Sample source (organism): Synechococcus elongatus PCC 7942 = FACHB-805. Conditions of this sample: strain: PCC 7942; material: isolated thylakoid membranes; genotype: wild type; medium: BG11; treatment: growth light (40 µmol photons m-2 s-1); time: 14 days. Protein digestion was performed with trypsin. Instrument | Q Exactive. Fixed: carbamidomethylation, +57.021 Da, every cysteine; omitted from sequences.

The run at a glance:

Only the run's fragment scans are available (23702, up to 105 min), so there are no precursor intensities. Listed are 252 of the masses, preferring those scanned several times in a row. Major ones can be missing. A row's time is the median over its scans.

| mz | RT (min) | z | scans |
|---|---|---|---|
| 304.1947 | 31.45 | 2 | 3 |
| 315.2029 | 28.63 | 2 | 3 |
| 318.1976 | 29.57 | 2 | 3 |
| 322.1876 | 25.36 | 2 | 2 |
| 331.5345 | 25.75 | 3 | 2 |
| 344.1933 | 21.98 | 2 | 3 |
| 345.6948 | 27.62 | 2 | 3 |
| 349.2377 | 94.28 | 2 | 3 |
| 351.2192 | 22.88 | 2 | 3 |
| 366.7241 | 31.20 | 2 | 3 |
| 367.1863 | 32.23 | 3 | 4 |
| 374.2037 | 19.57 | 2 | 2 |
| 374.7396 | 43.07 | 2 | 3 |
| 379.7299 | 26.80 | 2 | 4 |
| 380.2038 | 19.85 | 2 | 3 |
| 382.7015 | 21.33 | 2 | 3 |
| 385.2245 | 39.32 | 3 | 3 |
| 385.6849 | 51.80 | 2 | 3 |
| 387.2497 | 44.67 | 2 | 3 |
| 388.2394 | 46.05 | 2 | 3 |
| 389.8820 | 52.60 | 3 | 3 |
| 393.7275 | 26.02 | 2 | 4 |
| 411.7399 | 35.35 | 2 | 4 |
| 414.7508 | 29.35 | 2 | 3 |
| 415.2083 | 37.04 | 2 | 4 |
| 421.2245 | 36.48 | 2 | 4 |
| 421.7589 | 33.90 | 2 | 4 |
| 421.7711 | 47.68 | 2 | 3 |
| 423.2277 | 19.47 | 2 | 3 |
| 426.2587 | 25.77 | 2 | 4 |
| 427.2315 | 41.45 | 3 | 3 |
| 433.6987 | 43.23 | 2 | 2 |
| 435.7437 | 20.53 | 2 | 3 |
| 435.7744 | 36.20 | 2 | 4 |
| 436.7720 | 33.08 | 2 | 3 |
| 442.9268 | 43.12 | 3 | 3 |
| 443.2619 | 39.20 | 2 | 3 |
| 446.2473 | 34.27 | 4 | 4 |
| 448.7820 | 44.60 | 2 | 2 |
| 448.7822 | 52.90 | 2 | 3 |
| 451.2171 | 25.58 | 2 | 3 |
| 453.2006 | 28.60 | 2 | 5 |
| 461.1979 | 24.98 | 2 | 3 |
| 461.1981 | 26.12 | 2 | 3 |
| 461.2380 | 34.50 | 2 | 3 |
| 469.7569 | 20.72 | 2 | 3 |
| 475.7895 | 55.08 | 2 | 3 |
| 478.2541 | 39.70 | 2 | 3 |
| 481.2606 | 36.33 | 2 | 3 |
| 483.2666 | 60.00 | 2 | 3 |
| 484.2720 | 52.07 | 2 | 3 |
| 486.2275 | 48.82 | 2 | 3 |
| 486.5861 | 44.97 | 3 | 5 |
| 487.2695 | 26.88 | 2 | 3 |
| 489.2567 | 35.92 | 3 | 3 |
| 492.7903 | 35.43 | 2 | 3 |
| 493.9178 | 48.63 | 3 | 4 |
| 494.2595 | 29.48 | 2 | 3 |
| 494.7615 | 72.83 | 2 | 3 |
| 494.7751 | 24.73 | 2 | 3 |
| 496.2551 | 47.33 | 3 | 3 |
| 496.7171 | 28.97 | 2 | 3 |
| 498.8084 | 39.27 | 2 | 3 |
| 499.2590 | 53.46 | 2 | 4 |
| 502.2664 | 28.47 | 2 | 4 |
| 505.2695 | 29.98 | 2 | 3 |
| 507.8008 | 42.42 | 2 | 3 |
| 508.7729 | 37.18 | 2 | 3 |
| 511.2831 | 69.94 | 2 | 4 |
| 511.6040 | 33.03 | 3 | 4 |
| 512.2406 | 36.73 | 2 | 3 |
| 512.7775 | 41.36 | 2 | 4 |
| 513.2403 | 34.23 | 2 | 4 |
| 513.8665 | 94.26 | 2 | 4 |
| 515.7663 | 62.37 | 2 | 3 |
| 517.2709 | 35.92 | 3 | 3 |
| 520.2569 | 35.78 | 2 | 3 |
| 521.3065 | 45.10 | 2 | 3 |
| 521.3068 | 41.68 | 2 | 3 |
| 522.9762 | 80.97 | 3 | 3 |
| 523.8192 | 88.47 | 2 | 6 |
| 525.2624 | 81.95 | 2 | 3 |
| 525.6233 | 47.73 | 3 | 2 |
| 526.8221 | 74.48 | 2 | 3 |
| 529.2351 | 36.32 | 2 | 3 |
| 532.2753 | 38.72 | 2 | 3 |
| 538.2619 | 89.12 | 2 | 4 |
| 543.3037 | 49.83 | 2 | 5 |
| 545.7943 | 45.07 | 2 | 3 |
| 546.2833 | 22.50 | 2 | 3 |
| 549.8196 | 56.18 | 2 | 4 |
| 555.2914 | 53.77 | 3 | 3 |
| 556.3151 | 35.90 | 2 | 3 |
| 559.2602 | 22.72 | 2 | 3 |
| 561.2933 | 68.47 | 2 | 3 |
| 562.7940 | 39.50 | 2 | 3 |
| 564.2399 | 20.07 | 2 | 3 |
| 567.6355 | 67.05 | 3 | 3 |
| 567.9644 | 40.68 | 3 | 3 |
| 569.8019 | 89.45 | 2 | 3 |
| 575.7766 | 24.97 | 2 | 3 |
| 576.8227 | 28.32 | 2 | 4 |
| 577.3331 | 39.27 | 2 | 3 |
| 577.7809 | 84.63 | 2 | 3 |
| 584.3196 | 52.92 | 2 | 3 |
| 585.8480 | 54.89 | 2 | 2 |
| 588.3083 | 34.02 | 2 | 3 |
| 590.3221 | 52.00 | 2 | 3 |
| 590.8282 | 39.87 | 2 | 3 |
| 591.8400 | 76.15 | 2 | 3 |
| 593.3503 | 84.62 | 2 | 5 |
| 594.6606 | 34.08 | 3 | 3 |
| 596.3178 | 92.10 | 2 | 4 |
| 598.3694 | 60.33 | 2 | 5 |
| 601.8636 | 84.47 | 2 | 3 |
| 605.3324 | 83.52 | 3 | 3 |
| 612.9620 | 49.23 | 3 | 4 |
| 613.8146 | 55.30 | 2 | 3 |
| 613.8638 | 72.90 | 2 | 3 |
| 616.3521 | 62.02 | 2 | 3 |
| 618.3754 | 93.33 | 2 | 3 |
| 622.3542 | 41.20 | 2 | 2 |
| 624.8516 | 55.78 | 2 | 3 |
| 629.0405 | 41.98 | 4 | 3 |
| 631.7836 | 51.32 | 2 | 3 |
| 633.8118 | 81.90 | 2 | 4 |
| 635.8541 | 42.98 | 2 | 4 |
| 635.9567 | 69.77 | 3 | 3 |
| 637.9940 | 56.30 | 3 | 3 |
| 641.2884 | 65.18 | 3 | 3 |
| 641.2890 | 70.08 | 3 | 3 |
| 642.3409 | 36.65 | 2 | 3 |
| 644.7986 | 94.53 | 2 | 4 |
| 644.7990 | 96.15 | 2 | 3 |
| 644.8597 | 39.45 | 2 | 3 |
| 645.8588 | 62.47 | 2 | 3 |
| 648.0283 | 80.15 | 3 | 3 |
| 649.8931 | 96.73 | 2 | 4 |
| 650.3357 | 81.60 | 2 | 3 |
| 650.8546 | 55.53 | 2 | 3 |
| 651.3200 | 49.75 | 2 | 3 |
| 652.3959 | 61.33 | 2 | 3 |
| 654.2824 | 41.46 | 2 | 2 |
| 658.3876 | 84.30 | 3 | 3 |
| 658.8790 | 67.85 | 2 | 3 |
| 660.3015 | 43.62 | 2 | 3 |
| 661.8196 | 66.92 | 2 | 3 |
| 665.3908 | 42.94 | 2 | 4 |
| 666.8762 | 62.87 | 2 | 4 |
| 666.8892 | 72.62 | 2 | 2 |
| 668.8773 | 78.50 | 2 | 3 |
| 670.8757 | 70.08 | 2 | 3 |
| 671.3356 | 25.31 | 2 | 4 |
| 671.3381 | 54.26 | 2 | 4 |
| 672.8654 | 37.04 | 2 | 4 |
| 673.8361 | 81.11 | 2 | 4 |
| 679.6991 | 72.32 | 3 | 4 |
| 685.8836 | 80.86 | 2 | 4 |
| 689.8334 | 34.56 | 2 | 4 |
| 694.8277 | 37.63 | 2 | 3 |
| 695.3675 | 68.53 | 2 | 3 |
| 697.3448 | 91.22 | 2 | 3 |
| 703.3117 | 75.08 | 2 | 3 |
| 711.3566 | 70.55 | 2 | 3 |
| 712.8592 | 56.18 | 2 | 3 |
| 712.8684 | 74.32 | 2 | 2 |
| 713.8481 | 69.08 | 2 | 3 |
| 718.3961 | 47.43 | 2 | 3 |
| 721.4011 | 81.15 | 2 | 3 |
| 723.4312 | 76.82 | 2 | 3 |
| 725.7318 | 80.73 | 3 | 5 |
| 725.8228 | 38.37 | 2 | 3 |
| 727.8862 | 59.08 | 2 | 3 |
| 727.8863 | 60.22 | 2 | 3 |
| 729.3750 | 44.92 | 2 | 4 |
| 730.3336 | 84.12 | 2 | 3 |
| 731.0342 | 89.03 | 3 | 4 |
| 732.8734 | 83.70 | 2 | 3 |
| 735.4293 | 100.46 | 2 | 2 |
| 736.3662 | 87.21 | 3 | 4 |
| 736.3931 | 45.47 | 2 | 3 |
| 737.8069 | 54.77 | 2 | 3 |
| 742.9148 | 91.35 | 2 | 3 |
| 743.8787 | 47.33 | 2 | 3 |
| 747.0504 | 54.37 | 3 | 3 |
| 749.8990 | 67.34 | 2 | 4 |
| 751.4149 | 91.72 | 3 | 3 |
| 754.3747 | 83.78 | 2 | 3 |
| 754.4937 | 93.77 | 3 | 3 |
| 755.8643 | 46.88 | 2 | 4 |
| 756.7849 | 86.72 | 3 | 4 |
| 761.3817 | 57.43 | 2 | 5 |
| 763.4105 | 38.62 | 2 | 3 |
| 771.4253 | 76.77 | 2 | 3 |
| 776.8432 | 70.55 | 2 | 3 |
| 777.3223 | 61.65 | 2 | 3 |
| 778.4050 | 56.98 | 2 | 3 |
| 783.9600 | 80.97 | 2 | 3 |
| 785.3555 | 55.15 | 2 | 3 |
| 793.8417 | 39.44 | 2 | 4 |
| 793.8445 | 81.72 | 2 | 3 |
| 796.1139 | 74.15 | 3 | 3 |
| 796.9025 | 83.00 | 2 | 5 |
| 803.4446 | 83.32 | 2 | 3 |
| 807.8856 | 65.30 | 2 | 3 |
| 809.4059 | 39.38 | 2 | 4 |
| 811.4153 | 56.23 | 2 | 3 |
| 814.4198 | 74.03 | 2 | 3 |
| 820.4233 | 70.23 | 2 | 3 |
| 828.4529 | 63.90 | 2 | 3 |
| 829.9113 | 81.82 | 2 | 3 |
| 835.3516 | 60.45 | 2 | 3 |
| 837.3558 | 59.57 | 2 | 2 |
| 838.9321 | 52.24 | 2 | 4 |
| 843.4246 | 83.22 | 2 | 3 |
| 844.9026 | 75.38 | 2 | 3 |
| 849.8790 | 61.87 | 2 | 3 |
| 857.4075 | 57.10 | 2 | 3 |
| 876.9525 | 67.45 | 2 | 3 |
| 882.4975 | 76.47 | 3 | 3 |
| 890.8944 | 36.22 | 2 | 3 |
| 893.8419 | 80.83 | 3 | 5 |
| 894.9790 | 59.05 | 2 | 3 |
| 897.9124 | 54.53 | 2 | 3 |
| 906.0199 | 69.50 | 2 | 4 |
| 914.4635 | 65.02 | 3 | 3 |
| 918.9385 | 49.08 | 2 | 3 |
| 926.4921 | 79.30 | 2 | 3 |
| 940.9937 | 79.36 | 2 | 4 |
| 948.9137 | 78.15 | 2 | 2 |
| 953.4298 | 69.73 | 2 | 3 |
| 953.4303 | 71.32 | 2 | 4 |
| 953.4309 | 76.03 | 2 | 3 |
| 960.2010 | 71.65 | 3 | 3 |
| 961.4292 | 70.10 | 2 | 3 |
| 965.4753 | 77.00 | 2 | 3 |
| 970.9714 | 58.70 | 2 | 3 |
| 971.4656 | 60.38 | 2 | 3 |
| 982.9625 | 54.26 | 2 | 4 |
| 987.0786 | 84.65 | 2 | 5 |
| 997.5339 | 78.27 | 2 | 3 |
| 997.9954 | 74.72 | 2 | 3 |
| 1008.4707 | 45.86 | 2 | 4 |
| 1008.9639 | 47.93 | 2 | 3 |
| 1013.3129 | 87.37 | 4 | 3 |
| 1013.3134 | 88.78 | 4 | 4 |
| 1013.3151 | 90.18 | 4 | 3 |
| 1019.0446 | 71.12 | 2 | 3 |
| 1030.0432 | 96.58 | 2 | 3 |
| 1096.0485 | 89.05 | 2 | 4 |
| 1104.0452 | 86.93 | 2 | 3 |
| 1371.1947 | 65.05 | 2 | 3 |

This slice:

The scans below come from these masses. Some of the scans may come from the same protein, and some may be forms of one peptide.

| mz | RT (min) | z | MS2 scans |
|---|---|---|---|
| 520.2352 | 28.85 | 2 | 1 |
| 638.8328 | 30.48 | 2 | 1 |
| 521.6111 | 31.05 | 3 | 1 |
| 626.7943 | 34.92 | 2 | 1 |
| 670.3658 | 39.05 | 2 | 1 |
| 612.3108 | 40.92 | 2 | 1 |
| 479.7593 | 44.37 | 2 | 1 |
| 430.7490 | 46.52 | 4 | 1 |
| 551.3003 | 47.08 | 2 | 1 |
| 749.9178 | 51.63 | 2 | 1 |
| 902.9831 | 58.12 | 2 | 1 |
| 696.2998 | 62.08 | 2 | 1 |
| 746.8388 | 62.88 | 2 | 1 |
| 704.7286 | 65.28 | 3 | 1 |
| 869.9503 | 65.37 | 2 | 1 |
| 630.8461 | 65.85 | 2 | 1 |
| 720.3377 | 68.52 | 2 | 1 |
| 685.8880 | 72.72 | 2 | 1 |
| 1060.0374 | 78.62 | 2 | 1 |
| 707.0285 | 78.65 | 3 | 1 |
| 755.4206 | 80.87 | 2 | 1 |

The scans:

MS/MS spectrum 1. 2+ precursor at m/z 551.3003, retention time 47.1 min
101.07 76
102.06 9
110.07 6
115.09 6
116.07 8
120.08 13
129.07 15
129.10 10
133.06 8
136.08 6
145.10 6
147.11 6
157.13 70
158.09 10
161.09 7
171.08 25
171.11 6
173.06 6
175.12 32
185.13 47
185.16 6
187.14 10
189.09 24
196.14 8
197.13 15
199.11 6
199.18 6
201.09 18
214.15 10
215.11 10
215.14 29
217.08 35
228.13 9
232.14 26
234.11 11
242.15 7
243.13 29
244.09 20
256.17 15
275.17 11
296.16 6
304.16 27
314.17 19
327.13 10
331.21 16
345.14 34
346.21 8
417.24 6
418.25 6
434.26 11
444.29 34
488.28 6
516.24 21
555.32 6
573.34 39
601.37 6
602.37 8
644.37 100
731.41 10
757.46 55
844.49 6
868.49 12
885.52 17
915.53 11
Rank 1: TDQLAELVGR
Estimated probability: 99%
Competing matches: none
Protein: Periplasmic binding protein of ABC transporter for natural amino acids (Synpcc7942_1861, Q31M28)
Fragment assignments:
101.07 76 immonium Q
102.06 9 immonium E
110.07 6 ?
115.09 6 ?
116.07 8 ?
120.08 13 ?
129.07 15 ?
129.10 10 ?
133.06 8 ?
136.08 6 ?
145.10 6 ?
147.11 6 ?
157.13 70 ?
158.09 10 y1-NH3
161.09 7 ?
171.08 25 ?
171.11 6 ?
173.06 6 ?
175.12 32 y1
185.13 47 ?
185.16 6 ?
187.14 10 ?
189.09 24 a2
196.14 8 ?
197.13 15 ?
199.11 6 ?
199.18 6 ?
201.09 18 int AE
214.15 10 int QL-CO
215.11 10 y2-NH3
215.14 29 int EL-CO
217.08 35 b2
228.13 9 ?
232.14 26 y2
234.11 11 ?
242.15 7 int QL
243.13 29 int EL
244.09 20 int DQ
256.17 15 ?
275.17 11 ?
296.16 6 int LAE-H2O
304.16 27 ?
314.17 19 int LAE
327.13 10 b3-H2O
331.21 16 y3
345.14 34 b3
346.21 8 ?
417.24 6 ?
418.25 6 ?
434.26 11 y8-H2O 2+
444.29 34 y4
488.28 6 ?
516.24 21 ?
555.32 6 y5-H2O
573.34 39 y5
601.37 6 ?
602.37 8 ?
644.37 100 y6
731.41 10 ?
757.46 55 y7
844.49 6 ?
868.49 12 y8-NH3
885.52 17 y8
915.53 11 ?
Likely also present: AIALELAAAGAK (2+), giving 147.11 y1; 185.13 b2; 256.17 b3; 275.17 y3; 346.21 y4; 417.24 y5; 488.28 y6; 601.37 y7

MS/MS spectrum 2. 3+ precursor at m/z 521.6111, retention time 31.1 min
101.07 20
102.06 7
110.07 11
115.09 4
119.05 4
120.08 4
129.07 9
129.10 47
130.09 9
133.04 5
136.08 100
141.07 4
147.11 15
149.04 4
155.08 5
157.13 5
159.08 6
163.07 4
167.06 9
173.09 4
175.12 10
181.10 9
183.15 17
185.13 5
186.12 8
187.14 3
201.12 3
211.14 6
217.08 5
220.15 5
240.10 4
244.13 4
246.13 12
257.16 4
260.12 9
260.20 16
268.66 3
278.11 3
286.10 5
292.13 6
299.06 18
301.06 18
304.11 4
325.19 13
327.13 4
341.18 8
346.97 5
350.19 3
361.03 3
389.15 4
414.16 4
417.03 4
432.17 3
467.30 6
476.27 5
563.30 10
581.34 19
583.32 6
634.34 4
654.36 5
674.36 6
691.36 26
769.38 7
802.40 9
Rank 1: AGKPINYQGASSELK
Estimated probability: 99%
Competing matches: none
Protein: Periplasmic binding protein of ABC transporter for natural amino acids (Synpcc7942_1861, Q31M28)
Fragment assignments:
101.07 20 a2
102.06 7 immonium E
110.07 11 ?
115.09 4 ?
119.05 4 ?
120.08 4 b3-H2O 2+
129.07 9 b2
129.10 47 y1-H2O
130.09 9 y1-NH3
133.04 5 ?
136.08 100 immonium Y
141.07 4 int AS-H2O
147.11 15 y1
149.04 4 ?
155.08 5 ?
157.13 5 ?
159.08 6 int AS
163.07 4 ?
167.06 9 ?
173.09 4 ?
175.12 10 ?
181.10 9 ?
183.15 17 int PI-CO
185.13 5 ?
186.12 8 int GK
187.14 3 ?
201.12 3 ?
211.14 6 int PI
217.08 5 int SE
220.15 5 ?
240.10 4 ?
244.13 4 ?
246.13 12 ?
257.16 4 b3
260.12 9 ?
260.20 16 y2
268.66 3 ?
278.11 3 int NY
286.10 5 int SSE-H2O
292.13 6 int YQ
299.06 18 ?
301.06 18 ?
304.11 4 int SSE
325.19 13 int PIN
327.13 4 ?
341.18 8 ?
346.97 5 ?
350.19 3 ?
361.03 3 ?
389.15 4 ?
414.16 4 ?
417.03 4 ?
432.17 3 ?
467.30 6 b5
476.27 5 y4
563.30 10 y5
581.34 19 b6
583.32 6 ?
634.34 4 y6
654.36 5 ?
674.36 6 ?
691.36 26 y7
769.38 7 ?
802.40 9 y8-NH3

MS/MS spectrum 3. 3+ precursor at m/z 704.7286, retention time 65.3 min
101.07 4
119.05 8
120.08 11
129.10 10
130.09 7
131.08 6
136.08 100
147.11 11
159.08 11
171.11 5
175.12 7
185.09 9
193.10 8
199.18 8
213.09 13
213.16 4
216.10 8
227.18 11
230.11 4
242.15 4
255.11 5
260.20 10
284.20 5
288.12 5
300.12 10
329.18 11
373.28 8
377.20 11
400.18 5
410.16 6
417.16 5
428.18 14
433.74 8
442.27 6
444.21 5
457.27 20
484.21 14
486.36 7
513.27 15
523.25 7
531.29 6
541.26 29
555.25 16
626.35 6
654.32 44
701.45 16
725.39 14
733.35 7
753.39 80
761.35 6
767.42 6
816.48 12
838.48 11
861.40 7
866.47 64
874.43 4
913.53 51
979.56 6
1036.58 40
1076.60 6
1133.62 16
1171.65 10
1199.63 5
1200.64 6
Rank 1: DRPDAVVLIGYPDSGALILK
Estimated probability: 99%
Competing matches: none
Protein: Periplasmic binding protein of ABC transporter for natural amino acids (Synpcc7942_1861, Q31M28)
Fragment assignments:
101.07 4 ?
119.05 8 ?
120.08 11 ?
129.10 10 y1-H2O
130.09 7 y1-NH3
131.08 6 ?
136.08 100 immonium Y
147.11 11 y1
159.08 11 ?
171.11 5 int AV
175.12 7 ?
185.09 9 int PD-CO
193.10 8 ?
199.18 8 int LI-CO
213.09 13 int PD
213.16 4 int VL
216.10 8 int SGA
227.18 11 int LI
230.11 4 ?
242.15 4 int GAL
255.11 5 b2-NH3
260.20 10 y2
284.20 5 int LIG
288.12 5 ?
300.12 10 int PDS
329.18 11 int SGAL
373.28 8 y3
377.20 11 b7 2+
400.18 5 ?
410.16 6 ?
417.16 5 ?
428.18 14 int PDSGA
433.74 8 b8 2+
442.27 6 ?
444.21 5 ?
457.27 20 y9 2+
484.21 14 b4
486.36 7 y4
513.27 15 ?
523.25 7 ?
531.29 6 ?
541.26 29 int PDSGAL
555.25 16 b5
626.35 6 ?
654.32 44 b6
701.45 16 y7
725.39 14 a7
733.35 7 ?
753.39 80 b7
761.35 6 ?
767.42 6 ?
816.48 12 y8
838.48 11 a8
861.40 7 ?
866.47 64 b8
874.43 4 ?
913.53 51 y9
979.56 6 b9
1036.58 40 b10
1076.60 6 y10
1133.62 16 y11
1171.65 10 a11
1199.63 5 b11
1200.64 6 b11 M+1

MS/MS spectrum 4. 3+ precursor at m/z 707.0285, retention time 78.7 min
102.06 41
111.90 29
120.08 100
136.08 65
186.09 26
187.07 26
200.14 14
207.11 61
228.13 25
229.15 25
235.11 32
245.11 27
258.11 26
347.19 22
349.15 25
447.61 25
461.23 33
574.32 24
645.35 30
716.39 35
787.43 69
Rank 1: SFNINADTVAGEIAAALNAEK
Estimated probability: 90%
Competing matches: none
Protein: Acetylglutamate kinase (argB, Q6V1L5)
Fragment assignments:
102.06 41 immonium E
111.90 29 ?
120.08 100 immonium F
136.08 65 ?
186.09 26 int NA
187.07 26 int AD
200.14 14 int NI-CO
207.11 61 a2
228.13 25 int NI
229.15 25 ?
235.11 32 b2
245.11 27 ?
258.11 26 int AGE
347.19 22 y3
349.15 25 b3
447.61 25 ?
461.23 33 y4
574.32 24 y5
645.35 30 y6
716.39 35 y7
787.43 69 y8

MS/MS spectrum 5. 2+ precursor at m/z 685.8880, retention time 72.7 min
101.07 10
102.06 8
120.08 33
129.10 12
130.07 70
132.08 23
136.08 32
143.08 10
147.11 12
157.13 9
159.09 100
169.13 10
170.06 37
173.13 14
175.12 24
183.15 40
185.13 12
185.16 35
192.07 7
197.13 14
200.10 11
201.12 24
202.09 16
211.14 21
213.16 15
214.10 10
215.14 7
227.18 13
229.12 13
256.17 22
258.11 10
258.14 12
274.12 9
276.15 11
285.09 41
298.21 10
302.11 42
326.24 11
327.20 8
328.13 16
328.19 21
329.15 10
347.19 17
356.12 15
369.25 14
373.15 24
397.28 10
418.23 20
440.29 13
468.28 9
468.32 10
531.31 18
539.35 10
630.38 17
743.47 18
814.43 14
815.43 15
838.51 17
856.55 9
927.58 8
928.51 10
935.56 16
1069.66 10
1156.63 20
Rank 1: WDAAALLVLAAEK
Estimated probability: 99%
Competing matches: none
Protein: Periplasmic binding protein of ABC transporter for natural amino acids (Synpcc7942_1861, Q31M28)
Fragment assignments:
101.07 10 ?
102.06 8 immonium E
120.08 33 ?
129.10 12 y1-H2O
130.07 70 ?
132.08 23 ?
136.08 32 ?
143.08 10 ?
147.11 12 y1
157.13 9 ?
159.09 100 immonium W
169.13 10 ?
170.06 37 ?
173.13 14 ?
175.12 24 ?
183.15 40 ?
185.13 12 ?
185.16 35 ?
192.07 7 ?
197.13 14 ?
200.10 11 ?
201.12 24 ?
202.09 16 ?
211.14 21 ?
213.16 15 ?
214.10 10 ?
215.14 7 ?
227.18 13 ?
229.12 13 ?
256.17 22 int AAL
258.11 10 int DAA
258.14 12 y2-H2O
274.12 9 a2
276.15 11 y2
285.09 41 ?
298.21 10 int ALL
302.11 42 b2
326.24 11 int LLV
327.20 8 int AAAL
328.13 16 ?
328.19 21 ?
329.15 10 int DAAA
347.19 17 y3
356.12 15 ?
369.25 14 int AALL
373.15 24 b3
397.28 10 int ALLV
418.23 20 y4
440.29 13 ?
468.28 9 ?
468.32 10 ?
531.31 18 y5
539.35 10 ?
630.38 17 y6
743.47 18 y7
814.43 14 ?
815.43 15 ?
838.51 17 ?
856.55 9 y8
927.58 8 y9
928.51 10 ?
935.56 16 ?
1069.66 10 y11
1156.63 20 ?

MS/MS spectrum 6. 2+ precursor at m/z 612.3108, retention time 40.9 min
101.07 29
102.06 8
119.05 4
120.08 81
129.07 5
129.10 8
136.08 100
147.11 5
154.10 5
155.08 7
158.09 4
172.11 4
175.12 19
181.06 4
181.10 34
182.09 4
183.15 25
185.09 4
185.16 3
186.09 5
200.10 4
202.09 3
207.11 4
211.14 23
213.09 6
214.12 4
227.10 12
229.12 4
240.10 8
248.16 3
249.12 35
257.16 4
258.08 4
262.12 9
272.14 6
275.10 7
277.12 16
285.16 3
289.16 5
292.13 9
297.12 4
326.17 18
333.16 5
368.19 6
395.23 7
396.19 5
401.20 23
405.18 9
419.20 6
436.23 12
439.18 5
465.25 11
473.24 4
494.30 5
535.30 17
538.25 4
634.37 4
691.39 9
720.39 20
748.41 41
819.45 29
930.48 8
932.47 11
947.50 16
Rank 1: FEQAGGVVFNR
Estimated probability: 99%
Competing matches: none
Protein: Periplasmic binding protein of ABC transporter for natural amino acids (Synpcc7942_1861, Q31M28)
Fragment assignments:
101.07 29 immonium Q
102.06 8 immonium E
119.05 4 ?
120.08 81 immonium F
129.07 5 ?
129.10 8 ?
136.08 100 ?
147.11 5 ?
154.10 5 ?
155.08 7 ?
158.09 4 y1-NH3
172.11 4 ?
175.12 19 y1
181.06 4 ?
181.10 34 ?
182.09 4 ?
183.15 25 ?
185.09 4 ?
185.16 3 ?
186.09 5 ?
200.10 4 ?
202.09 3 ?
207.11 4 ?
211.14 23 ?
213.09 6 ?
214.12 4 int GGV
227.10 12 ?
229.12 4 ?
240.10 8 ?
248.16 3 ?
249.12 35 a2
257.16 4 ?
258.08 4 ?
262.12 9 ?
272.14 6 y2-NH3
275.10 7 ?
277.12 16 b2
285.16 3 int AGGV
289.16 5 y2
292.13 9 ?
297.12 4 ?
326.17 18 ?
333.16 5 ?
368.19 6 ?
395.23 7 ?
396.19 5 ?
401.20 23 ?
405.18 9 b3
419.20 6 y3-NH3
436.23 12 y3
439.18 5 ?
465.25 11 ?
473.24 4 ?
494.30 5 ?
535.30 17 y4
538.25 4 ?
634.37 4 y5
691.39 9 y6
720.39 20 ?
748.41 41 y7
819.45 29 y8
930.48 8 y9-NH3
932.47 11 ?
947.50 16 y9

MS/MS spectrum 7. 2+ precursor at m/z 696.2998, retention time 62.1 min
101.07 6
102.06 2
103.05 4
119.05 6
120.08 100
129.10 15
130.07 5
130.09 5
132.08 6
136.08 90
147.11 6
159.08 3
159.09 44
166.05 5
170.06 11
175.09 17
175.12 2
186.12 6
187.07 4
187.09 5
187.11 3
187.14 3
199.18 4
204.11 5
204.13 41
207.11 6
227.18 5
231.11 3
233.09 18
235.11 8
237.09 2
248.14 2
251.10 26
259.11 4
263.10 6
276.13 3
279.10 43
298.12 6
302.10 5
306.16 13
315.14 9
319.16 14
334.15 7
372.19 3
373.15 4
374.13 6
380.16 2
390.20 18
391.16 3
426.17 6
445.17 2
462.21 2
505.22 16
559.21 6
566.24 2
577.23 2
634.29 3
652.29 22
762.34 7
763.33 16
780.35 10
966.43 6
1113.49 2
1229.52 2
Rank 1: YDFWQFDADGK
Estimated probability: 99%
Competing matches: none
Protein: Periplasmic binding protein of ABC transporter for natural amino acids (Synpcc7942_1861, Q31M28)
Fragment assignments:
101.07 6 immonium Q
102.06 2 ?
103.05 4 ?
119.05 6 ?
120.08 100 immonium F
129.10 15 y1-H2O
130.07 5 ?
130.09 5 y1-NH3
132.08 6 ?
136.08 90 immonium Y
147.11 6 y1
159.08 3 int DA-CO
159.09 44 immonium W
166.05 5 ?
170.06 11 ?
175.09 17 ?
175.12 2 ?
186.12 6 y2-H2O
187.07 4 int DA
187.09 5 ?
187.11 3 y2-NH3
187.14 3 ?
199.18 4 ?
204.11 5 ?
204.13 41 y2
207.11 6 ?
227.18 5 ?
231.11 3 ?
233.09 18 ?
235.11 8 int DF-CO
237.09 2 ?
248.14 2 int QF-CO
251.10 26 a2
259.11 4 ?
263.10 6 int DF
276.13 3 int QF
279.10 43 b2
298.12 6 ?
302.10 5 int DAD
306.16 13 int FW-CO
315.14 9 int WQ
319.16 14 y3
334.15 7 int FW
372.19 3 y4-H2O
373.15 4 ?
374.13 6 ?
380.16 2 ?
390.20 18 y4
391.16 3 int QFD
426.17 6 b3
445.17 2 ?
462.21 2 int FWQ
505.22 16 y5
559.21 6 ?
566.24 2 ?
577.23 2 ?
634.29 3 y6-H2O
652.29 22 y6
762.34 7 y7-H2O
763.33 16 y7-NH3
780.35 10 y7
966.43 6 y8
1113.49 2 y9
1229.52 2 ?

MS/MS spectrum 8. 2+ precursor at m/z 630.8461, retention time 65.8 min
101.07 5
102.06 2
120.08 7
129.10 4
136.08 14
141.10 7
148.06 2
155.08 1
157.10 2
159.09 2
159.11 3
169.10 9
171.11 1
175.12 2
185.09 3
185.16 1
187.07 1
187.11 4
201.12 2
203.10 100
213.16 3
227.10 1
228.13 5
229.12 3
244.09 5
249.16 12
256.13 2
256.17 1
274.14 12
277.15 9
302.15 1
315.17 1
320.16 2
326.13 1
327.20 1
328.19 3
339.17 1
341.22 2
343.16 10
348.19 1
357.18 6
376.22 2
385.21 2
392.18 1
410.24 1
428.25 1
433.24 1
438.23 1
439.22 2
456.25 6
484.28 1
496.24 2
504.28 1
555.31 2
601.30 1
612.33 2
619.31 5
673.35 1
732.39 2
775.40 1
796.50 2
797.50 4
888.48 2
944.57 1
Rank 1: YIVQDLVGVAPS
Estimated probability: 99%
Competing matches: none
Protein: Periplasmic binding protein of ABC transporter for natural amino acids (Synpcc7942_1861, Q31M28)
Fragment assignments:
101.07 5 immonium Q
102.06 2 ?
120.08 7 ?
129.10 4 int VG-CO
136.08 14 immonium Y
141.10 7 int AP-CO
148.06 2 ?
155.08 1 ?
157.10 2 int VG
159.09 2 ?
159.11 3 ?
169.10 9 int AP
171.11 1 int VA
175.12 2 ?
185.09 3 y2-H2O
185.16 1 int IV-CO
187.07 1 ?
187.11 4 ?
201.12 2 int DL-CO
203.10 100 y2
213.16 3 int IV
227.10 1 ?
228.13 5 int VQ
229.12 3 int DL
244.09 5 int QD
249.16 12 a2
256.13 2 y3-H2O
256.17 1 int VGV
274.14 12 y3
277.15 9 b2
302.15 1 ?
315.17 1 ?
320.16 2 ?
326.13 1 ?
327.20 1 int VGVA
328.19 3 int DLV
339.17 1 ?
341.22 2 int IVQ
343.16 10 int VQD
348.19 1 ?
357.18 6 int QDL
376.22 2 b3
385.21 2 int DLVG
392.18 1 ?
410.24 1 ?
428.25 1 ?
433.24 1 ?
438.23 1 ?
439.22 2 ?
456.25 6 int IVQD
484.28 1 ?
496.24 2 ?
504.28 1 b4
555.31 2 ?
601.30 1 b5-H2O
612.33 2 ?
619.31 5 b5
673.35 1 ?
732.39 2 b6
775.40 1 ?
796.50 2 ?
797.50 4 ?
888.48 2 b8
944.57 1 ?

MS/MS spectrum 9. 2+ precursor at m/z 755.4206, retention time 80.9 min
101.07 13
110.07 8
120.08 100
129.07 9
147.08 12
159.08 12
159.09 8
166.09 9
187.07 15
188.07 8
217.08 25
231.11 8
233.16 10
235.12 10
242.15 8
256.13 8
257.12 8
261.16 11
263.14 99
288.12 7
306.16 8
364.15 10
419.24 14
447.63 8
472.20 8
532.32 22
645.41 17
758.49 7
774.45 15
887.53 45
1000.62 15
Rank 1: IPHALLLEIFTDAG
Estimated probability: 99%
Competing matches: none
Protein: Acetylglutamate kinase (argB, Q6V1L5)
Fragment assignments:
101.07 13 ?
110.07 8 immonium H
120.08 100 immonium F
129.07 9 y2-H2O
147.08 12 y2
159.08 12 int DA-CO
159.09 8 ?
166.09 9 ?
187.07 15 int DA
188.07 8 ?
217.08 25 int TD
231.11 8 ?
233.16 10 int IF-CO
235.12 10 int PH
242.15 8 ?
256.13 8 ?
257.12 8 ?
261.16 11 int IF
263.14 99 ?
288.12 7 int TDA
306.16 8 int PHA
364.15 10 int FTD
419.24 14 b4
447.63 8 ?
472.20 8 ?
532.32 22 b5
645.41 17 b6
758.49 7 b7
774.45 15 ?
887.53 45 b8
1000.62 15 b9

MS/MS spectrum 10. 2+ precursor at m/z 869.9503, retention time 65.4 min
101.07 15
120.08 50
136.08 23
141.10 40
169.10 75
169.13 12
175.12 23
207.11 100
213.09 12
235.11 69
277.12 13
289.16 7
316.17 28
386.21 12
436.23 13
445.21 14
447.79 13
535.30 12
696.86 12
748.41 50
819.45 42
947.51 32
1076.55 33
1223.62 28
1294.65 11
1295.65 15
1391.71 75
Compared with scan 6, the neutral mass is about 515.28 Da heavier. Recurring here: scan 6's y1, y2, y3, y4, y7, y8 and y9.
Rank 1: SFIPAFEQAGGVVFNR
Estimated probability: 99%
Competing matches: none
Protein: Periplasmic binding protein of ABC transporter for natural amino acids (Synpcc7942_1861, Q31M28)
Fragment assignments:
101.07 15 immonium Q
120.08 50 immonium F
136.08 23 ?
141.10 40 int PA-CO
169.10 75 int PA
169.13 12 ?
175.12 23 y1
207.11 100 a2
213.09 12 ?
235.11 69 b2
277.12 13 int FE
289.16 7 y2
316.17 28 int PAF
386.21 12 ?
436.23 13 y3
445.21 14 int PAFE
447.79 13 ?
535.30 12 y4
696.86 12 ?
748.41 50 y7
819.45 42 y8
947.51 32 y9
1076.55 33 y10
1223.62 28 y11
1294.65 11 y12
1295.65 15 y12 M+1
1391.71 75 y13

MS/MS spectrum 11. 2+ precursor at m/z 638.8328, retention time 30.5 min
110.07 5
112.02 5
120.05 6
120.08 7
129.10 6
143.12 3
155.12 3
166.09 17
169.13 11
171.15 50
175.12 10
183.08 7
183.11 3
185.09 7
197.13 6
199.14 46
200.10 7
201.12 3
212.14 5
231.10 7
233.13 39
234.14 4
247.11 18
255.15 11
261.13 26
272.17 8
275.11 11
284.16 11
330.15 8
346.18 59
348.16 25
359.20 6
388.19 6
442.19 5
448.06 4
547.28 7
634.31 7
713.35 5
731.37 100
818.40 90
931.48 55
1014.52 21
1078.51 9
Rank 1: VVM(ox)ISPSSTSPR
Estimated probability: 99%
Competing matches: none
Protein: Periplasmic binding protein of ABC transporter for natural amino acids (Synpcc7942_1861, Q31M28)
Fragment assignments:
110.07 5 ?
112.02 5 ?
120.05 6 ?
120.08 7 ?
129.10 6 ?
143.12 3 ?
155.12 3 ?
166.09 17 ?
169.13 11 ?
171.15 50 a2
175.12 10 y1
183.08 7 ?
183.11 3 int IS-H2O
185.09 7 int SP
197.13 6 ?
199.14 46 b2
200.10 7 ?
201.12 3 int IS
212.14 5 ?
231.10 7 ?
233.13 39 int M(ox)I-CO
234.14 4 ?
247.11 18 int VM(ox)
255.15 11 y2-NH3
261.13 26 int M(ox)I
272.17 8 y2
275.11 11 ?
284.16 11 ?
330.15 8 int M(ox)IS-H2O
346.18 59 b3
348.16 25 int M(ox)IS
359.20 6 y3
388.19 6 ?
442.19 5 ?
448.06 4 ?
547.28 7 y5
634.31 7 y6
713.35 5 y7-H2O
731.37 100 y7
818.40 90 y8
931.48 55 y9
1014.52 21 y10-CH4SO
1078.51 9 y10

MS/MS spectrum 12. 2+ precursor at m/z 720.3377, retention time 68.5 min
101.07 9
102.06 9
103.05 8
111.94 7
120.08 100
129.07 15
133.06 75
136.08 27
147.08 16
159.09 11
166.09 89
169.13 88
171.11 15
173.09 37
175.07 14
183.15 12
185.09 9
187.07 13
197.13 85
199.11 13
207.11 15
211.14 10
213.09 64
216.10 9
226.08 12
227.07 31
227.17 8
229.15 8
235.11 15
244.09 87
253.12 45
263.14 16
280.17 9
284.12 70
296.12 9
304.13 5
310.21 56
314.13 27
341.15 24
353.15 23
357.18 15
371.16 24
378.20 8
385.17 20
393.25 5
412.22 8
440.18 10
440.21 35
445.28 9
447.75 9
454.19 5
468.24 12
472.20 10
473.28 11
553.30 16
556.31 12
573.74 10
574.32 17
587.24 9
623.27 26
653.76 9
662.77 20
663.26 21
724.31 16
Rank 1: DQPVLYTPDASSF
Estimated probability: 99%
Competing matches: none
Protein: Periplasmic binding protein of ABC transporter for natural amino acids (Synpcc7942_1861, Q31M28)
Fragment assignments:
101.07 9 immonium Q
102.06 9 ?
103.05 8 ?
111.94 7 ?
120.08 100 immonium F
129.07 15 ?
133.06 75 ?
136.08 27 immonium Y
147.08 16 ?
159.09 11 ?
166.09 89 y1
169.13 88 ?
171.11 15 ?
173.09 37 ?
175.07 14 ?
183.15 12 ?
185.09 9 ?
187.07 13 ?
197.13 85 ?
199.11 13 ?
207.11 15 ?
211.14 10 ?
213.09 64 ?
216.10 9 a2
226.08 12 b2-H2O
227.07 31 b2-NH3
227.17 8 ?
229.15 8 ?
235.11 15 y2-H2O
244.09 87 b2
253.12 45 y2
263.14 16 ?
280.17 9 ?
284.12 70 int PDA
296.12 9 int TPD-H2O
304.13 5 ?
310.21 56 int PVL
314.13 27 int TPD
341.15 24 b3
353.15 23 ?
357.18 15 ?
371.16 24 int PDAS
378.20 8 int LYT
385.17 20 int TPDA
393.25 5 ?
412.22 8 a4
440.18 10 ?
440.21 35 b4
445.28 9 ?
447.75 9 ?
454.19 5 ?
468.24 12 ?
472.20 10 ?
473.28 11 int PVLY
553.30 16 b5
556.31 12 ?
573.74 10 ?
574.32 17 int PVLYT
587.24 9 ?
623.27 26 y6
653.76 9 ?
662.77 20 ?
663.26 21 ?
724.31 16 y7

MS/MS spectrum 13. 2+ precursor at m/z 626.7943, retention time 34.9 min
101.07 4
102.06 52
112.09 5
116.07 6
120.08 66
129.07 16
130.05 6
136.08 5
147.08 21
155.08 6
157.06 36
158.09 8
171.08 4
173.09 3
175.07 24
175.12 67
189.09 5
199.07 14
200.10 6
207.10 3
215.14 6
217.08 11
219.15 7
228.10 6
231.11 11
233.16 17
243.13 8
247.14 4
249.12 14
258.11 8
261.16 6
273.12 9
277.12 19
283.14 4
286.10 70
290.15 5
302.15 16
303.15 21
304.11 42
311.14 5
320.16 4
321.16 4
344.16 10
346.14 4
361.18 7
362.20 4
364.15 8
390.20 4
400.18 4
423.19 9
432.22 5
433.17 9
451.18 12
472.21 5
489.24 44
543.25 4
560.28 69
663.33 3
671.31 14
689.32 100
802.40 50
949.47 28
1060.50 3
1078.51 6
Rank 1: SSEFIEAGAADR
Estimated probability: 99%
Competing matches: none
Protein: Acetylglutamate kinase (argB, Q6V1L5)
Fragment assignments:
101.07 4 int AG-CO
102.06 52 immonium E
112.09 5 immonium R-NH3
116.07 6 ?
120.08 66 immonium F
129.07 16 int AG
130.05 6 ?
136.08 5 ?
147.08 21 a2
155.08 6 ?
157.06 36 b2-H2O
158.09 8 y1-NH3
171.08 4 ?
173.09 3 ?
175.07 24 b2
175.12 67 y1
189.09 5 int SE-CO
199.07 14 int SE-H2O
200.10 6 int AGA
207.10 3 ?
215.14 6 int IE-CO
217.08 11 int SE
219.15 7 ?
228.10 6 ?
231.11 11 ?
233.16 17 int FI-CO
243.13 8 int IE
247.14 4 ?
249.12 14 int EF-CO
258.11 8 int EAG
261.16 6 int FI
273.12 9 y2-NH3
277.12 19 int EF
283.14 4 ?
286.10 70 b3-H2O
290.15 5 y2
302.15 16 ?
303.15 21 ?
304.11 42 b3
311.14 5 ?
320.16 4 ?
321.16 4 ?
344.16 10 y3-NH3
346.14 4 int SEF-H2O
361.18 7 y3
362.20 4 ?
364.15 8 int SEF
390.20 4 int EFI
400.18 4 ?
423.19 9 a4
432.22 5 y4
433.17 9 b4-H2O
451.18 12 b4
472.21 5 y5-NH3
489.24 44 y5
543.25 4 y6-NH3
560.28 69 y6
663.33 3 ?
671.31 14 y7-H2O
689.32 100 y7
802.40 50 y8
949.47 28 y9
1060.50 3 y10-H2O
1078.51 6 y10

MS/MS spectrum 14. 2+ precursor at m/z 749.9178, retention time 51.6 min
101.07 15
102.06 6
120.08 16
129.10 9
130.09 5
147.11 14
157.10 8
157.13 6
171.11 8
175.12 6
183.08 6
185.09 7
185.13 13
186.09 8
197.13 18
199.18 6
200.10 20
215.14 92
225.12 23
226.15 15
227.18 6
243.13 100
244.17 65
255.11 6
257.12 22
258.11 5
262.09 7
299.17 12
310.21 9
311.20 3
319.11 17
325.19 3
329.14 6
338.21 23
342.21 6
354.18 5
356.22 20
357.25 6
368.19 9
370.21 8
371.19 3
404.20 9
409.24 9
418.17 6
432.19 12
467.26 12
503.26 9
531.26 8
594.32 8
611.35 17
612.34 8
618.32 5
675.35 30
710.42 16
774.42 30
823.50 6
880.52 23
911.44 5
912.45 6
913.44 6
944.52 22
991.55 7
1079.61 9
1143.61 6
Rank 1: ELIAQGIVGGGM(ox)IPK
Estimated probability: 99%
Competing matches: none
Protein: Acetylglutamate kinase (argB, Q6V1L5)
Fragment assignments:
101.07 15 immonium Q
102.06 6 a1
120.08 16 ?
129.10 9 y1-H2O
130.09 5 y1-NH3
147.11 14 y1
157.10 8 int VG
157.13 6 int IA-CO
171.11 8 int GI
175.12 6 ?
183.08 6 ?
185.09 7 ?
185.13 13 int IA
186.09 8 int QG
197.13 18 ?
199.18 6 int LI-CO
200.10 20 int AQ
215.14 92 a2
225.12 23 b2-H2O
226.15 15 y2-H2O
227.18 6 int LI
243.13 100 b2
244.17 65 y2
255.11 6 ?
257.12 22 int AQG
258.11 5 ?
262.09 7 int GGM(ox)
299.17 12 int QGI
310.21 9 ?
311.20 3 ?
319.11 17 int GGGM(ox)
325.19 3 ?
329.14 6 ?
338.21 23 b3-H2O
342.21 6 ?
354.18 5 ?
356.22 20 b3
357.25 6 y3
368.19 9 ?
370.21 8 int IAQG
371.19 3 ?
404.20 9 ?
409.24 9 b4-H2O
418.17 6 ?
432.19 12 ?
467.26 12 ?
503.26 9 ?
531.26 8 ?
594.32 8 b6-H2O
611.35 17 y7-CH4SO
612.34 8 ?
618.32 5 y6
675.35 30 y7
710.42 16 y8-CH4SO
774.42 30 y8
823.50 6 y9-CH4SO
880.52 23 y10-CH4SO
911.44 5 ?
912.45 6 ?
913.44 6 ?
944.52 22 y10
991.55 7 ?
1079.61 9 y12-CH4SO
1143.61 6 y12

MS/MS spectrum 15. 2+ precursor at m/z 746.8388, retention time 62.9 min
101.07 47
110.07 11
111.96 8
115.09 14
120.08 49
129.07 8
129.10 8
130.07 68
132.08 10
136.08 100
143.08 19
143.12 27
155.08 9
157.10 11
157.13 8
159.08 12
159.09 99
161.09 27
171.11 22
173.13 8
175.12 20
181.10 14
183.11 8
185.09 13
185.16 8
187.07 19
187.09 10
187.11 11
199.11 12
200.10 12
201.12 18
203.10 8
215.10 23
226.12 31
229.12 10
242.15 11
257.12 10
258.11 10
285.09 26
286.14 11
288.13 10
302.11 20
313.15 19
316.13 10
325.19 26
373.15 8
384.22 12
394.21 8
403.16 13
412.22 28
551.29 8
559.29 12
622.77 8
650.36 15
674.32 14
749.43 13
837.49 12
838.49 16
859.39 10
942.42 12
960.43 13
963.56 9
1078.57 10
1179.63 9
Rank 1: SPQVFDANTWDAAA
Estimated probability: 99%
Competing matches: none
Protein: Periplasmic binding protein of ABC transporter for natural amino acids (Synpcc7942_1861, Q31M28)
Fragment assignments:
101.07 47 immonium Q
110.07 11 ?
111.96 8 ?
115.09 14 ?
120.08 49 immonium F
129.07 8 ?
129.10 8 ?
130.07 68 ?
132.08 10 ?
136.08 100 ?
143.08 19 y2-H2O
143.12 27 ?
155.08 9 ?
157.10 11 a2
157.13 8 ?
159.08 12 ?
159.09 99 immonium W
161.09 27 y2
171.11 22 ?
173.13 8 ?
175.12 20 ?
181.10 14 ?
183.11 8 ?
185.09 13 b2
185.16 8 ?
187.07 19 ?
187.09 10 ?
187.11 11 ?
199.11 12 ?
200.10 12 ?
201.12 18 ?
203.10 8 ?
215.10 23 ?
226.12 31 ?
229.12 10 ?
242.15 11 ?
257.12 10 ?
258.11 10 int DAA
285.09 26 ?
286.14 11 ?
288.13 10 ?
302.11 20 ?
313.15 19 b3
316.13 10 ?
325.19 26 int PQV
373.15 8 int WDA
384.22 12 a4
394.21 8 b4-H2O
403.16 13 int TWD
412.22 28 b4
551.29 8 ?
559.29 12 b5
622.77 8 ?
650.36 15 ?
674.32 14 b6
749.43 13 ?
837.49 12 ?
838.49 16 ?
859.39 10 b8
942.42 12 b9-H2O
960.43 13 b9
963.56 9 ?
1078.57 10 ?
1179.63 9 ?

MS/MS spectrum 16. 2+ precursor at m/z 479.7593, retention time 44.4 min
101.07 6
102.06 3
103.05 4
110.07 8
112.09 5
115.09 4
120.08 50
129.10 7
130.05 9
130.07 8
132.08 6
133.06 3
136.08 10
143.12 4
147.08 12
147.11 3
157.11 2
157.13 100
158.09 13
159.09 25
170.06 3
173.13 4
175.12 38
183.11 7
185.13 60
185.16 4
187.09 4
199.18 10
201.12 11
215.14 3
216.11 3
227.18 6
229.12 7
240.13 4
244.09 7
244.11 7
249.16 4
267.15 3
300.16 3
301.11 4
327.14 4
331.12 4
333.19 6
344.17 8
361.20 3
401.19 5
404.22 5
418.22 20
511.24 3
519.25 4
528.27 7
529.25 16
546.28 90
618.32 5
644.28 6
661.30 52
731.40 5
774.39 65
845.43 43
Rank 1: LALDQGWR
Estimated probability: 99%
Competing matches: none
Protein: Periplasmic binding protein of ABC transporter for natural amino acids (Synpcc7942_1861, Q31M28)
Fragment assignments:
101.07 6 immonium Q
102.06 3 ?
103.05 4 ?
110.07 8 ?
112.09 5 immonium R-NH3
115.09 4 ?
120.08 50 ?
129.10 7 ?
130.05 9 ?
130.07 8 ?
132.08 6 ?
133.06 3 ?
136.08 10 ?
143.12 4 ?
147.08 12 ?
147.11 3 ?
157.11 2 y1-H2O
157.13 100 a2
158.09 13 y1-NH3
159.09 25 immonium W
170.06 3 ?
173.13 4 ?
175.12 38 y1
183.11 7 ?
185.13 60 b2
185.16 4 ?
187.09 4 ?
199.18 10 ?
201.12 11 int LD-CO
215.14 3 ?
216.11 3 int GW-CO
227.18 6 ?
229.12 7 int LD
240.13 4 ?
244.09 7 int DQ
244.11 7 int GW
249.16 4 ?
267.15 3 ?
300.16 3 int ALD
301.11 4 int DQG
327.14 4 ?
331.12 4 ?
333.19 6 ?
344.17 8 y2-NH3
361.20 3 y2
401.19 5 y3-NH3
404.22 5 ?
418.22 20 y3
511.24 3 ?
519.25 4 ?
528.27 7 y4-H2O
529.25 16 y4-NH3
546.28 90 y4
618.32 5 ?
644.28 6 y5-NH3
661.30 52 y5
731.40 5 ?
774.39 65 y6
845.43 43 y7

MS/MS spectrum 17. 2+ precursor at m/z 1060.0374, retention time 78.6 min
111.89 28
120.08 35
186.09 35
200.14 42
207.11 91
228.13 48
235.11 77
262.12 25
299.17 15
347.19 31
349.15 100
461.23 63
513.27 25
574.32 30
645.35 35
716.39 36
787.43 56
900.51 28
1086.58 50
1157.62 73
The same neutral mass as scan 4, at another charge and at about the same time. The peaks in common include scan 4's b2, b3, y3, y4, y5, y6, y7 and y8.
Rank 1: SFNINADTVAGEIAAALNAEK
Estimated probability: 99%
Competing matches: none
Protein: Acetylglutamate kinase (argB, Q6V1L5)
Fragment assignments:
111.89 28 ?
120.08 35 immonium F
186.09 35 int NA
200.14 42 int NI-CO
207.11 91 a2
228.13 48 int NI
235.11 77 b2
262.12 25 int FN
299.17 15 int INA
347.19 31 y3
349.15 100 b3
461.23 63 y4
513.27 25 ?
574.32 30 y5
645.35 35 y6
716.39 36 y7
787.43 56 y8
900.51 28 y9
1086.58 50 y11
1157.62 73 y12

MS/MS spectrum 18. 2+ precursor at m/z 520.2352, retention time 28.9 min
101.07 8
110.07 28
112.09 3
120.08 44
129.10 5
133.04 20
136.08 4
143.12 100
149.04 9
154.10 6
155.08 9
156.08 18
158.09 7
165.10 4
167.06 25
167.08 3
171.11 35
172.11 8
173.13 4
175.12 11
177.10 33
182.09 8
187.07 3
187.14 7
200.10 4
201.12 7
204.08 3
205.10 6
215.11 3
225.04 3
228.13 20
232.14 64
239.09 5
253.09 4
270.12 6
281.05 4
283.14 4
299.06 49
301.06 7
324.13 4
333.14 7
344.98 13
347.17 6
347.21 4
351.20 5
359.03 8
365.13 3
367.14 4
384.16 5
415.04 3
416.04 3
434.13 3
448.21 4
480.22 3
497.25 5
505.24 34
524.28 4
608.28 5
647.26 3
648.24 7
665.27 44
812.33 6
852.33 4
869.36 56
Rank 1: AVGFCGTDGR
Estimated probability: 99%
Competing matches: none
Protein: Acetylglutamate kinase (argB, Q6V1L5)
Fragment assignments:
101.07 8 ?
110.07 28 ?
112.09 3 immonium R-NH3
120.08 44 immonium F
129.10 5 ?
133.04 20 immonium C(cam)
136.08 4 ?
143.12 100 a2
149.04 9 ?
154.10 6 ?
155.08 9 ?
156.08 18 ?
158.09 7 y1-NH3
165.10 4 ?
167.06 25 ?
167.08 3 ?
171.11 35 b2
172.11 8 ?
173.13 4 ?
175.12 11 y1
177.10 33 int GF-CO
182.09 8 ?
187.07 3 ?
187.14 7 ?
200.10 4 ?
201.12 7 ?
204.08 3 ?
205.10 6 int GF
215.11 3 y2-NH3
225.04 3 ?
228.13 20 b3
232.14 64 y2
239.09 5 ?
253.09 4 ?
270.12 6 ?
281.05 4 ?
283.14 4 ?
299.06 49 ?
301.06 7 ?
324.13 4 y6-H2O 2+
333.14 7 y6 2+
344.98 13 ?
347.17 6 y3
347.21 4 ?
351.20 5 ?
359.03 8 ?
365.13 3 int GFC
367.14 4 ?
384.16 5 ?
415.04 3 ?
416.04 3 ?
434.13 3 int CGTD
448.21 4 y4
480.22 3 ?
497.25 5 ?
505.24 34 y5
524.28 4 ?
608.28 5 ?
647.26 3 y6-H2O
648.24 7 y6-NH3
665.27 44 y6
812.33 6 y7
852.33 4 y8-NH3
869.36 56 y8

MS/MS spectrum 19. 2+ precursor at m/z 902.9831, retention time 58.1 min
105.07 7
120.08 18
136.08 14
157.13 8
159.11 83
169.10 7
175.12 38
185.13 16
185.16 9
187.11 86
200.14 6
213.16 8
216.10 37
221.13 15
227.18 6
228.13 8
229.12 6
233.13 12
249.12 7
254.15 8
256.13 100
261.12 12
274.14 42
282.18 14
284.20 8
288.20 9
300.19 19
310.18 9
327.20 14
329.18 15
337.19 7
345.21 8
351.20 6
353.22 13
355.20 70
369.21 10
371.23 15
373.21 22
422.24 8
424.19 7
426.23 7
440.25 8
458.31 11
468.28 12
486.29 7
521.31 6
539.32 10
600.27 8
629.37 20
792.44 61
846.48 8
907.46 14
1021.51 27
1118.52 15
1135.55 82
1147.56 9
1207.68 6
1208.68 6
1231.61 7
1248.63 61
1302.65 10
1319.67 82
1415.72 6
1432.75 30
Rank 1: SVSVIAINNDYGNGLLR
Estimated probability: 99%
Competing matches: none
Protein: Periplasmic binding protein of ABC transporter for natural amino acids (Synpcc7942_1861, Q31M28)
Fragment assignments:
105.07 7 ?
120.08 18 ?
136.08 14 immonium Y
157.13 8 int IA-CO
159.11 83 a2
169.10 7 b2-H2O
175.12 38 y1
185.13 16 int IA
185.16 9 int VI-CO
187.11 86 b2
200.14 6 int IN-CO
213.16 8 int VI
216.10 37 ?
221.13 15 ?
227.18 6 int LL
228.13 8 int IN
229.12 6 ?
233.13 12 ?
249.12 7 ?
254.15 8 ?
256.13 100 b3-H2O
261.12 12 ?
274.14 42 b3
282.18 14 int SVI-H2O
284.20 8 int VIA
288.20 9 y2
300.19 19 int SVI
310.18 9 ?
327.20 14 ?
329.18 15 ?
337.19 7 ?
345.21 8 a4
351.20 6 ?
353.22 13 ?
355.20 70 b4-H2O
369.21 10 ?
371.23 15 int SVIA
373.21 22 b4
422.24 8 ?
424.19 7 ?
426.23 7 ?
440.25 8 ?
458.31 11 y4
468.28 12 b5-H2O
486.29 7 b5
521.31 6 ?
539.32 10 b6-H2O
600.27 8 ?
629.37 20 y6
792.44 61 y7
846.48 8 ?
907.46 14 y8
1021.51 27 y9
1118.52 15 y10-NH3
1135.55 82 y10
1147.56 9 ?
1207.68 6 ?
1208.68 6 ?
1231.61 7 y11-NH3
1248.63 61 y11
1302.65 10 y12-NH3
1319.67 82 y12
1415.72 6 y13-NH3
1432.75 30 y13

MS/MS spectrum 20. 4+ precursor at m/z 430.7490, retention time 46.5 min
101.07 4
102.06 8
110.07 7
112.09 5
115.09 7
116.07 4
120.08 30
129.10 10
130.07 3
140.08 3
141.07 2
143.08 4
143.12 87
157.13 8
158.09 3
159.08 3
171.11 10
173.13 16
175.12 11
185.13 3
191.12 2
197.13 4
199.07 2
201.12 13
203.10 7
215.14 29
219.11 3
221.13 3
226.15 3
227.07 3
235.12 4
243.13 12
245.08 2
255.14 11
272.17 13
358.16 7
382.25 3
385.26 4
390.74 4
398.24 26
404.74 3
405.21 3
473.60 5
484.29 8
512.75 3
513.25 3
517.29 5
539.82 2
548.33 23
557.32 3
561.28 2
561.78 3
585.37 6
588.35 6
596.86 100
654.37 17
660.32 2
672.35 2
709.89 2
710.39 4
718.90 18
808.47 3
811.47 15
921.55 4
Rank 1: GILEDPKRPESLIPR
Estimated probability: 99%
Competing matches: none
Protein: Acetylglutamate kinase (argB, Q6V1L5)
Fragment assignments:
101.07 4 ?
102.06 8 immonium E
110.07 7 ?
112.09 5 immonium R-NH3
115.09 7 ?
116.07 4 ?
120.08 30 ?
129.10 10 ?
130.07 3 ?
140.08 3 ?
141.07 2 ?
143.08 4 ?
143.12 87 a2
157.13 8 ?
158.09 3 y1-NH3
159.08 3 ?
171.11 10 b2
173.13 16 int SL-CO
175.12 11 y1
185.13 3 ?
191.12 2 ?
197.13 4 ?
199.07 2 ?
201.12 13 int SL
203.10 7 ?
215.14 29 int LE-CO
219.11 3 ?
221.13 3 ?
226.15 3 int PK
227.07 3 int ED-H2O
235.12 4 ?
243.13 12 int LE
245.08 2 int ED
255.14 11 y2-NH3
272.17 13 y2
358.16 7 int LED
382.25 3 int PKR
385.26 4 y3
390.74 4 ?
398.24 26 y10 3+
404.74 3 ?
405.21 3 ?
473.60 5 ?
484.29 8 y8 2+
512.75 3 ?
513.25 3 ?
517.29 5 y13 3+
539.82 2 y9-NH3 2+
548.33 23 y9 2+
557.32 3 ?
561.28 2 ?
561.78 3 ?
585.37 6 y5
588.35 6 y10-NH3 2+
596.86 100 y10 2+
654.37 17 y11 2+
660.32 2 ?
672.35 2 ?
709.89 2 y12-H2O 2+
710.39 4 y12-H2O 2+ M+1
718.90 18 y12 2+
808.47 3 ?
811.47 15 y7
921.55 4 ?

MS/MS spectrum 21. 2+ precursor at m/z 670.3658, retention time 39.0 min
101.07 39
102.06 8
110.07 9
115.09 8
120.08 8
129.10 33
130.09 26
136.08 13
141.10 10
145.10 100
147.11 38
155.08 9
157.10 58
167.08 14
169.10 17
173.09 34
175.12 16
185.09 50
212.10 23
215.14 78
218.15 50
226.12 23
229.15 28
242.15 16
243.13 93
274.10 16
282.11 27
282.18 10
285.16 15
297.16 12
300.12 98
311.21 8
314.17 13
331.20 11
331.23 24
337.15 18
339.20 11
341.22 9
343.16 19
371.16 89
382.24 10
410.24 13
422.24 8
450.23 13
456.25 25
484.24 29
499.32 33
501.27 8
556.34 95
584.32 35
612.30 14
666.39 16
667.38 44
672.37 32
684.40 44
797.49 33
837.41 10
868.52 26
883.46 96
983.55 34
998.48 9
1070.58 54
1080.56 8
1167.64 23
Rank 1: TAPSDALQGPALAK
Estimated probability: 99%
Competing matches: none
Protein: Periplasmic binding protein of ABC transporter for natural amino acids (Synpcc7942_1861, Q31M28)
Fragment assignments:
101.07 39 immonium Q
102.06 8 ?
110.07 9 ?
115.09 8 ?
120.08 8 ?
129.10 33 y1-H2O
130.09 26 y1-NH3
136.08 13 ?
141.10 10 ?
145.10 100 a2
147.11 38 y1
155.08 9 b2-H2O
157.10 58 ?
167.08 14 ?
169.10 17 ?
173.09 34 b2
175.12 16 ?
185.09 50 ?
212.10 23 ?
215.14 78 ?
218.15 50 y2
226.12 23 int GPA
229.15 28 ?
242.15 16 a3
243.13 93 ?
274.10 16 int SDA
282.11 27 int PSD-H2O
282.18 10 int PAL
285.16 15 ?
297.16 12 ?
300.12 98 int PSD
311.21 8 ?
314.17 13 ?
331.20 11 ?
331.23 24 y3
337.15 18 ?
339.20 11 int GPAL
341.22 9 ?
343.16 19 ?
371.16 89 int APSD
382.24 10 ?
410.24 13 ?
422.24 8 ?
450.23 13 ?
456.25 25 ?
484.24 29 int PSDAL
499.32 33 y5
501.27 8 ?
556.34 95 y6
584.32 35 y12 2+
612.30 14 int PSDALQ
666.39 16 ?
667.38 44 y7-NH3
672.37 32 ?
684.40 44 y7
797.49 33 y8
837.41 10 ?
868.52 26 y9
883.46 96 ?
983.55 34 y10
998.48 9 ?
1070.58 54 y11
1080.56 8 ?
1167.64 23 y12

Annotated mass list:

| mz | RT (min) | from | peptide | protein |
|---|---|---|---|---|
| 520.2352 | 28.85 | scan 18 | AVGFCGTDGR | argB |
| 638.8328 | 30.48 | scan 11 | VVM(ox)ISPSSTSPR | Periplasmic binding protein of ABC transporter for natural amino acids (Q31M28) |
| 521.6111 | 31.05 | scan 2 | AGKPINYQGASSELK | Periplasmic binding protein of ABC transporter for natural amino acids (Q31M28) |
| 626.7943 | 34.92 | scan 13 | SSEFIEAGAADR | argB |
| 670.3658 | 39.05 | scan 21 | TAPSDALQGPALAK | Periplasmic binding protein of ABC transporter for natural amino acids (Q31M28) |
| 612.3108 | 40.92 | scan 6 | FEQAGGVVFNR | Periplasmic binding protein of ABC transporter for natural amino acids (Q31M28) |
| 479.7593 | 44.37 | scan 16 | LALDQGWR | Periplasmic binding protein of ABC transporter for natural amino acids (Q31M28) |
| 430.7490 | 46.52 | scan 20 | GILEDPKRPESLIPR | argB |
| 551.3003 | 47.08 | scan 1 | TDQLAELVGR | Periplasmic binding protein of ABC transporter for natural amino acids (Q31M28) |
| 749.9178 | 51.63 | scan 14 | ELIAQGIVGGGM(ox)IPK | argB |
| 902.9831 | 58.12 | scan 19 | SVSVIAINNDYGNGLLR | Periplasmic binding protein of ABC transporter for natural amino acids (Q31M28) |
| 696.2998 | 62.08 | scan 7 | YDFWQFDADGK | Periplasmic binding protein of ABC transporter for natural amino acids (Q31M28) |
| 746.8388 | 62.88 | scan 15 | SPQVFDANTWDAAA | Periplasmic binding protein of ABC transporter for natural amino acids (Q31M28) |
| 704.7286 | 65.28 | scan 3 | DRPDAVVLIGYPDSGALILK | Periplasmic binding protein of ABC transporter for natural amino acids (Q31M28) |
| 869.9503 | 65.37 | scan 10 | SFIPAFEQAGGVVFNR | Periplasmic binding protein of ABC transporter for natural amino acids (Q31M28) |
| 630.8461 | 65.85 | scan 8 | YIVQDLVGVAPS | Periplasmic binding protein of ABC transporter for natural amino acids (Q31M28) |
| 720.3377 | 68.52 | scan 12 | DQPVLYTPDASSF | Periplasmic binding protein of ABC transporter for natural amino acids (Q31M28) |
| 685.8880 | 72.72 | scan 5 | WDAAALLVLAAEK | Periplasmic binding protein of ABC transporter for natural amino acids (Q31M28) |
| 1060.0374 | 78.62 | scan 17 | SFNINADTVAGEIAAALNAEK | argB |
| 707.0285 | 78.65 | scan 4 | SFNINADTVAGEIAAALNAEK | argB |
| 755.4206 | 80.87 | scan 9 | IPHALLLEIFTDAG | argB |

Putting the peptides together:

- Scans 1, 2, 3, 5, 6, 7, 8, 10, 11, 12, 15, 16, 19 and 21: 14 peptides of Periplasmic binding protein of ABC transporter for natural amino acids (Synpcc7942_1861, Q31M28). These scans cover residues 127-138, 155-222, 232-251, 273-282, 288-299, 319-340, 376-390 and 401-411 of its 421 residues.
- Scans 4, 9, 13, 14, 17, 18 and 20: 6 peptides of Acetylglutamate kinase (argB, Q6V1L5). These scans cover residues 2-13, 125-134, 183-203, 212-226, 234-248 and 270-283 of its 301 residues.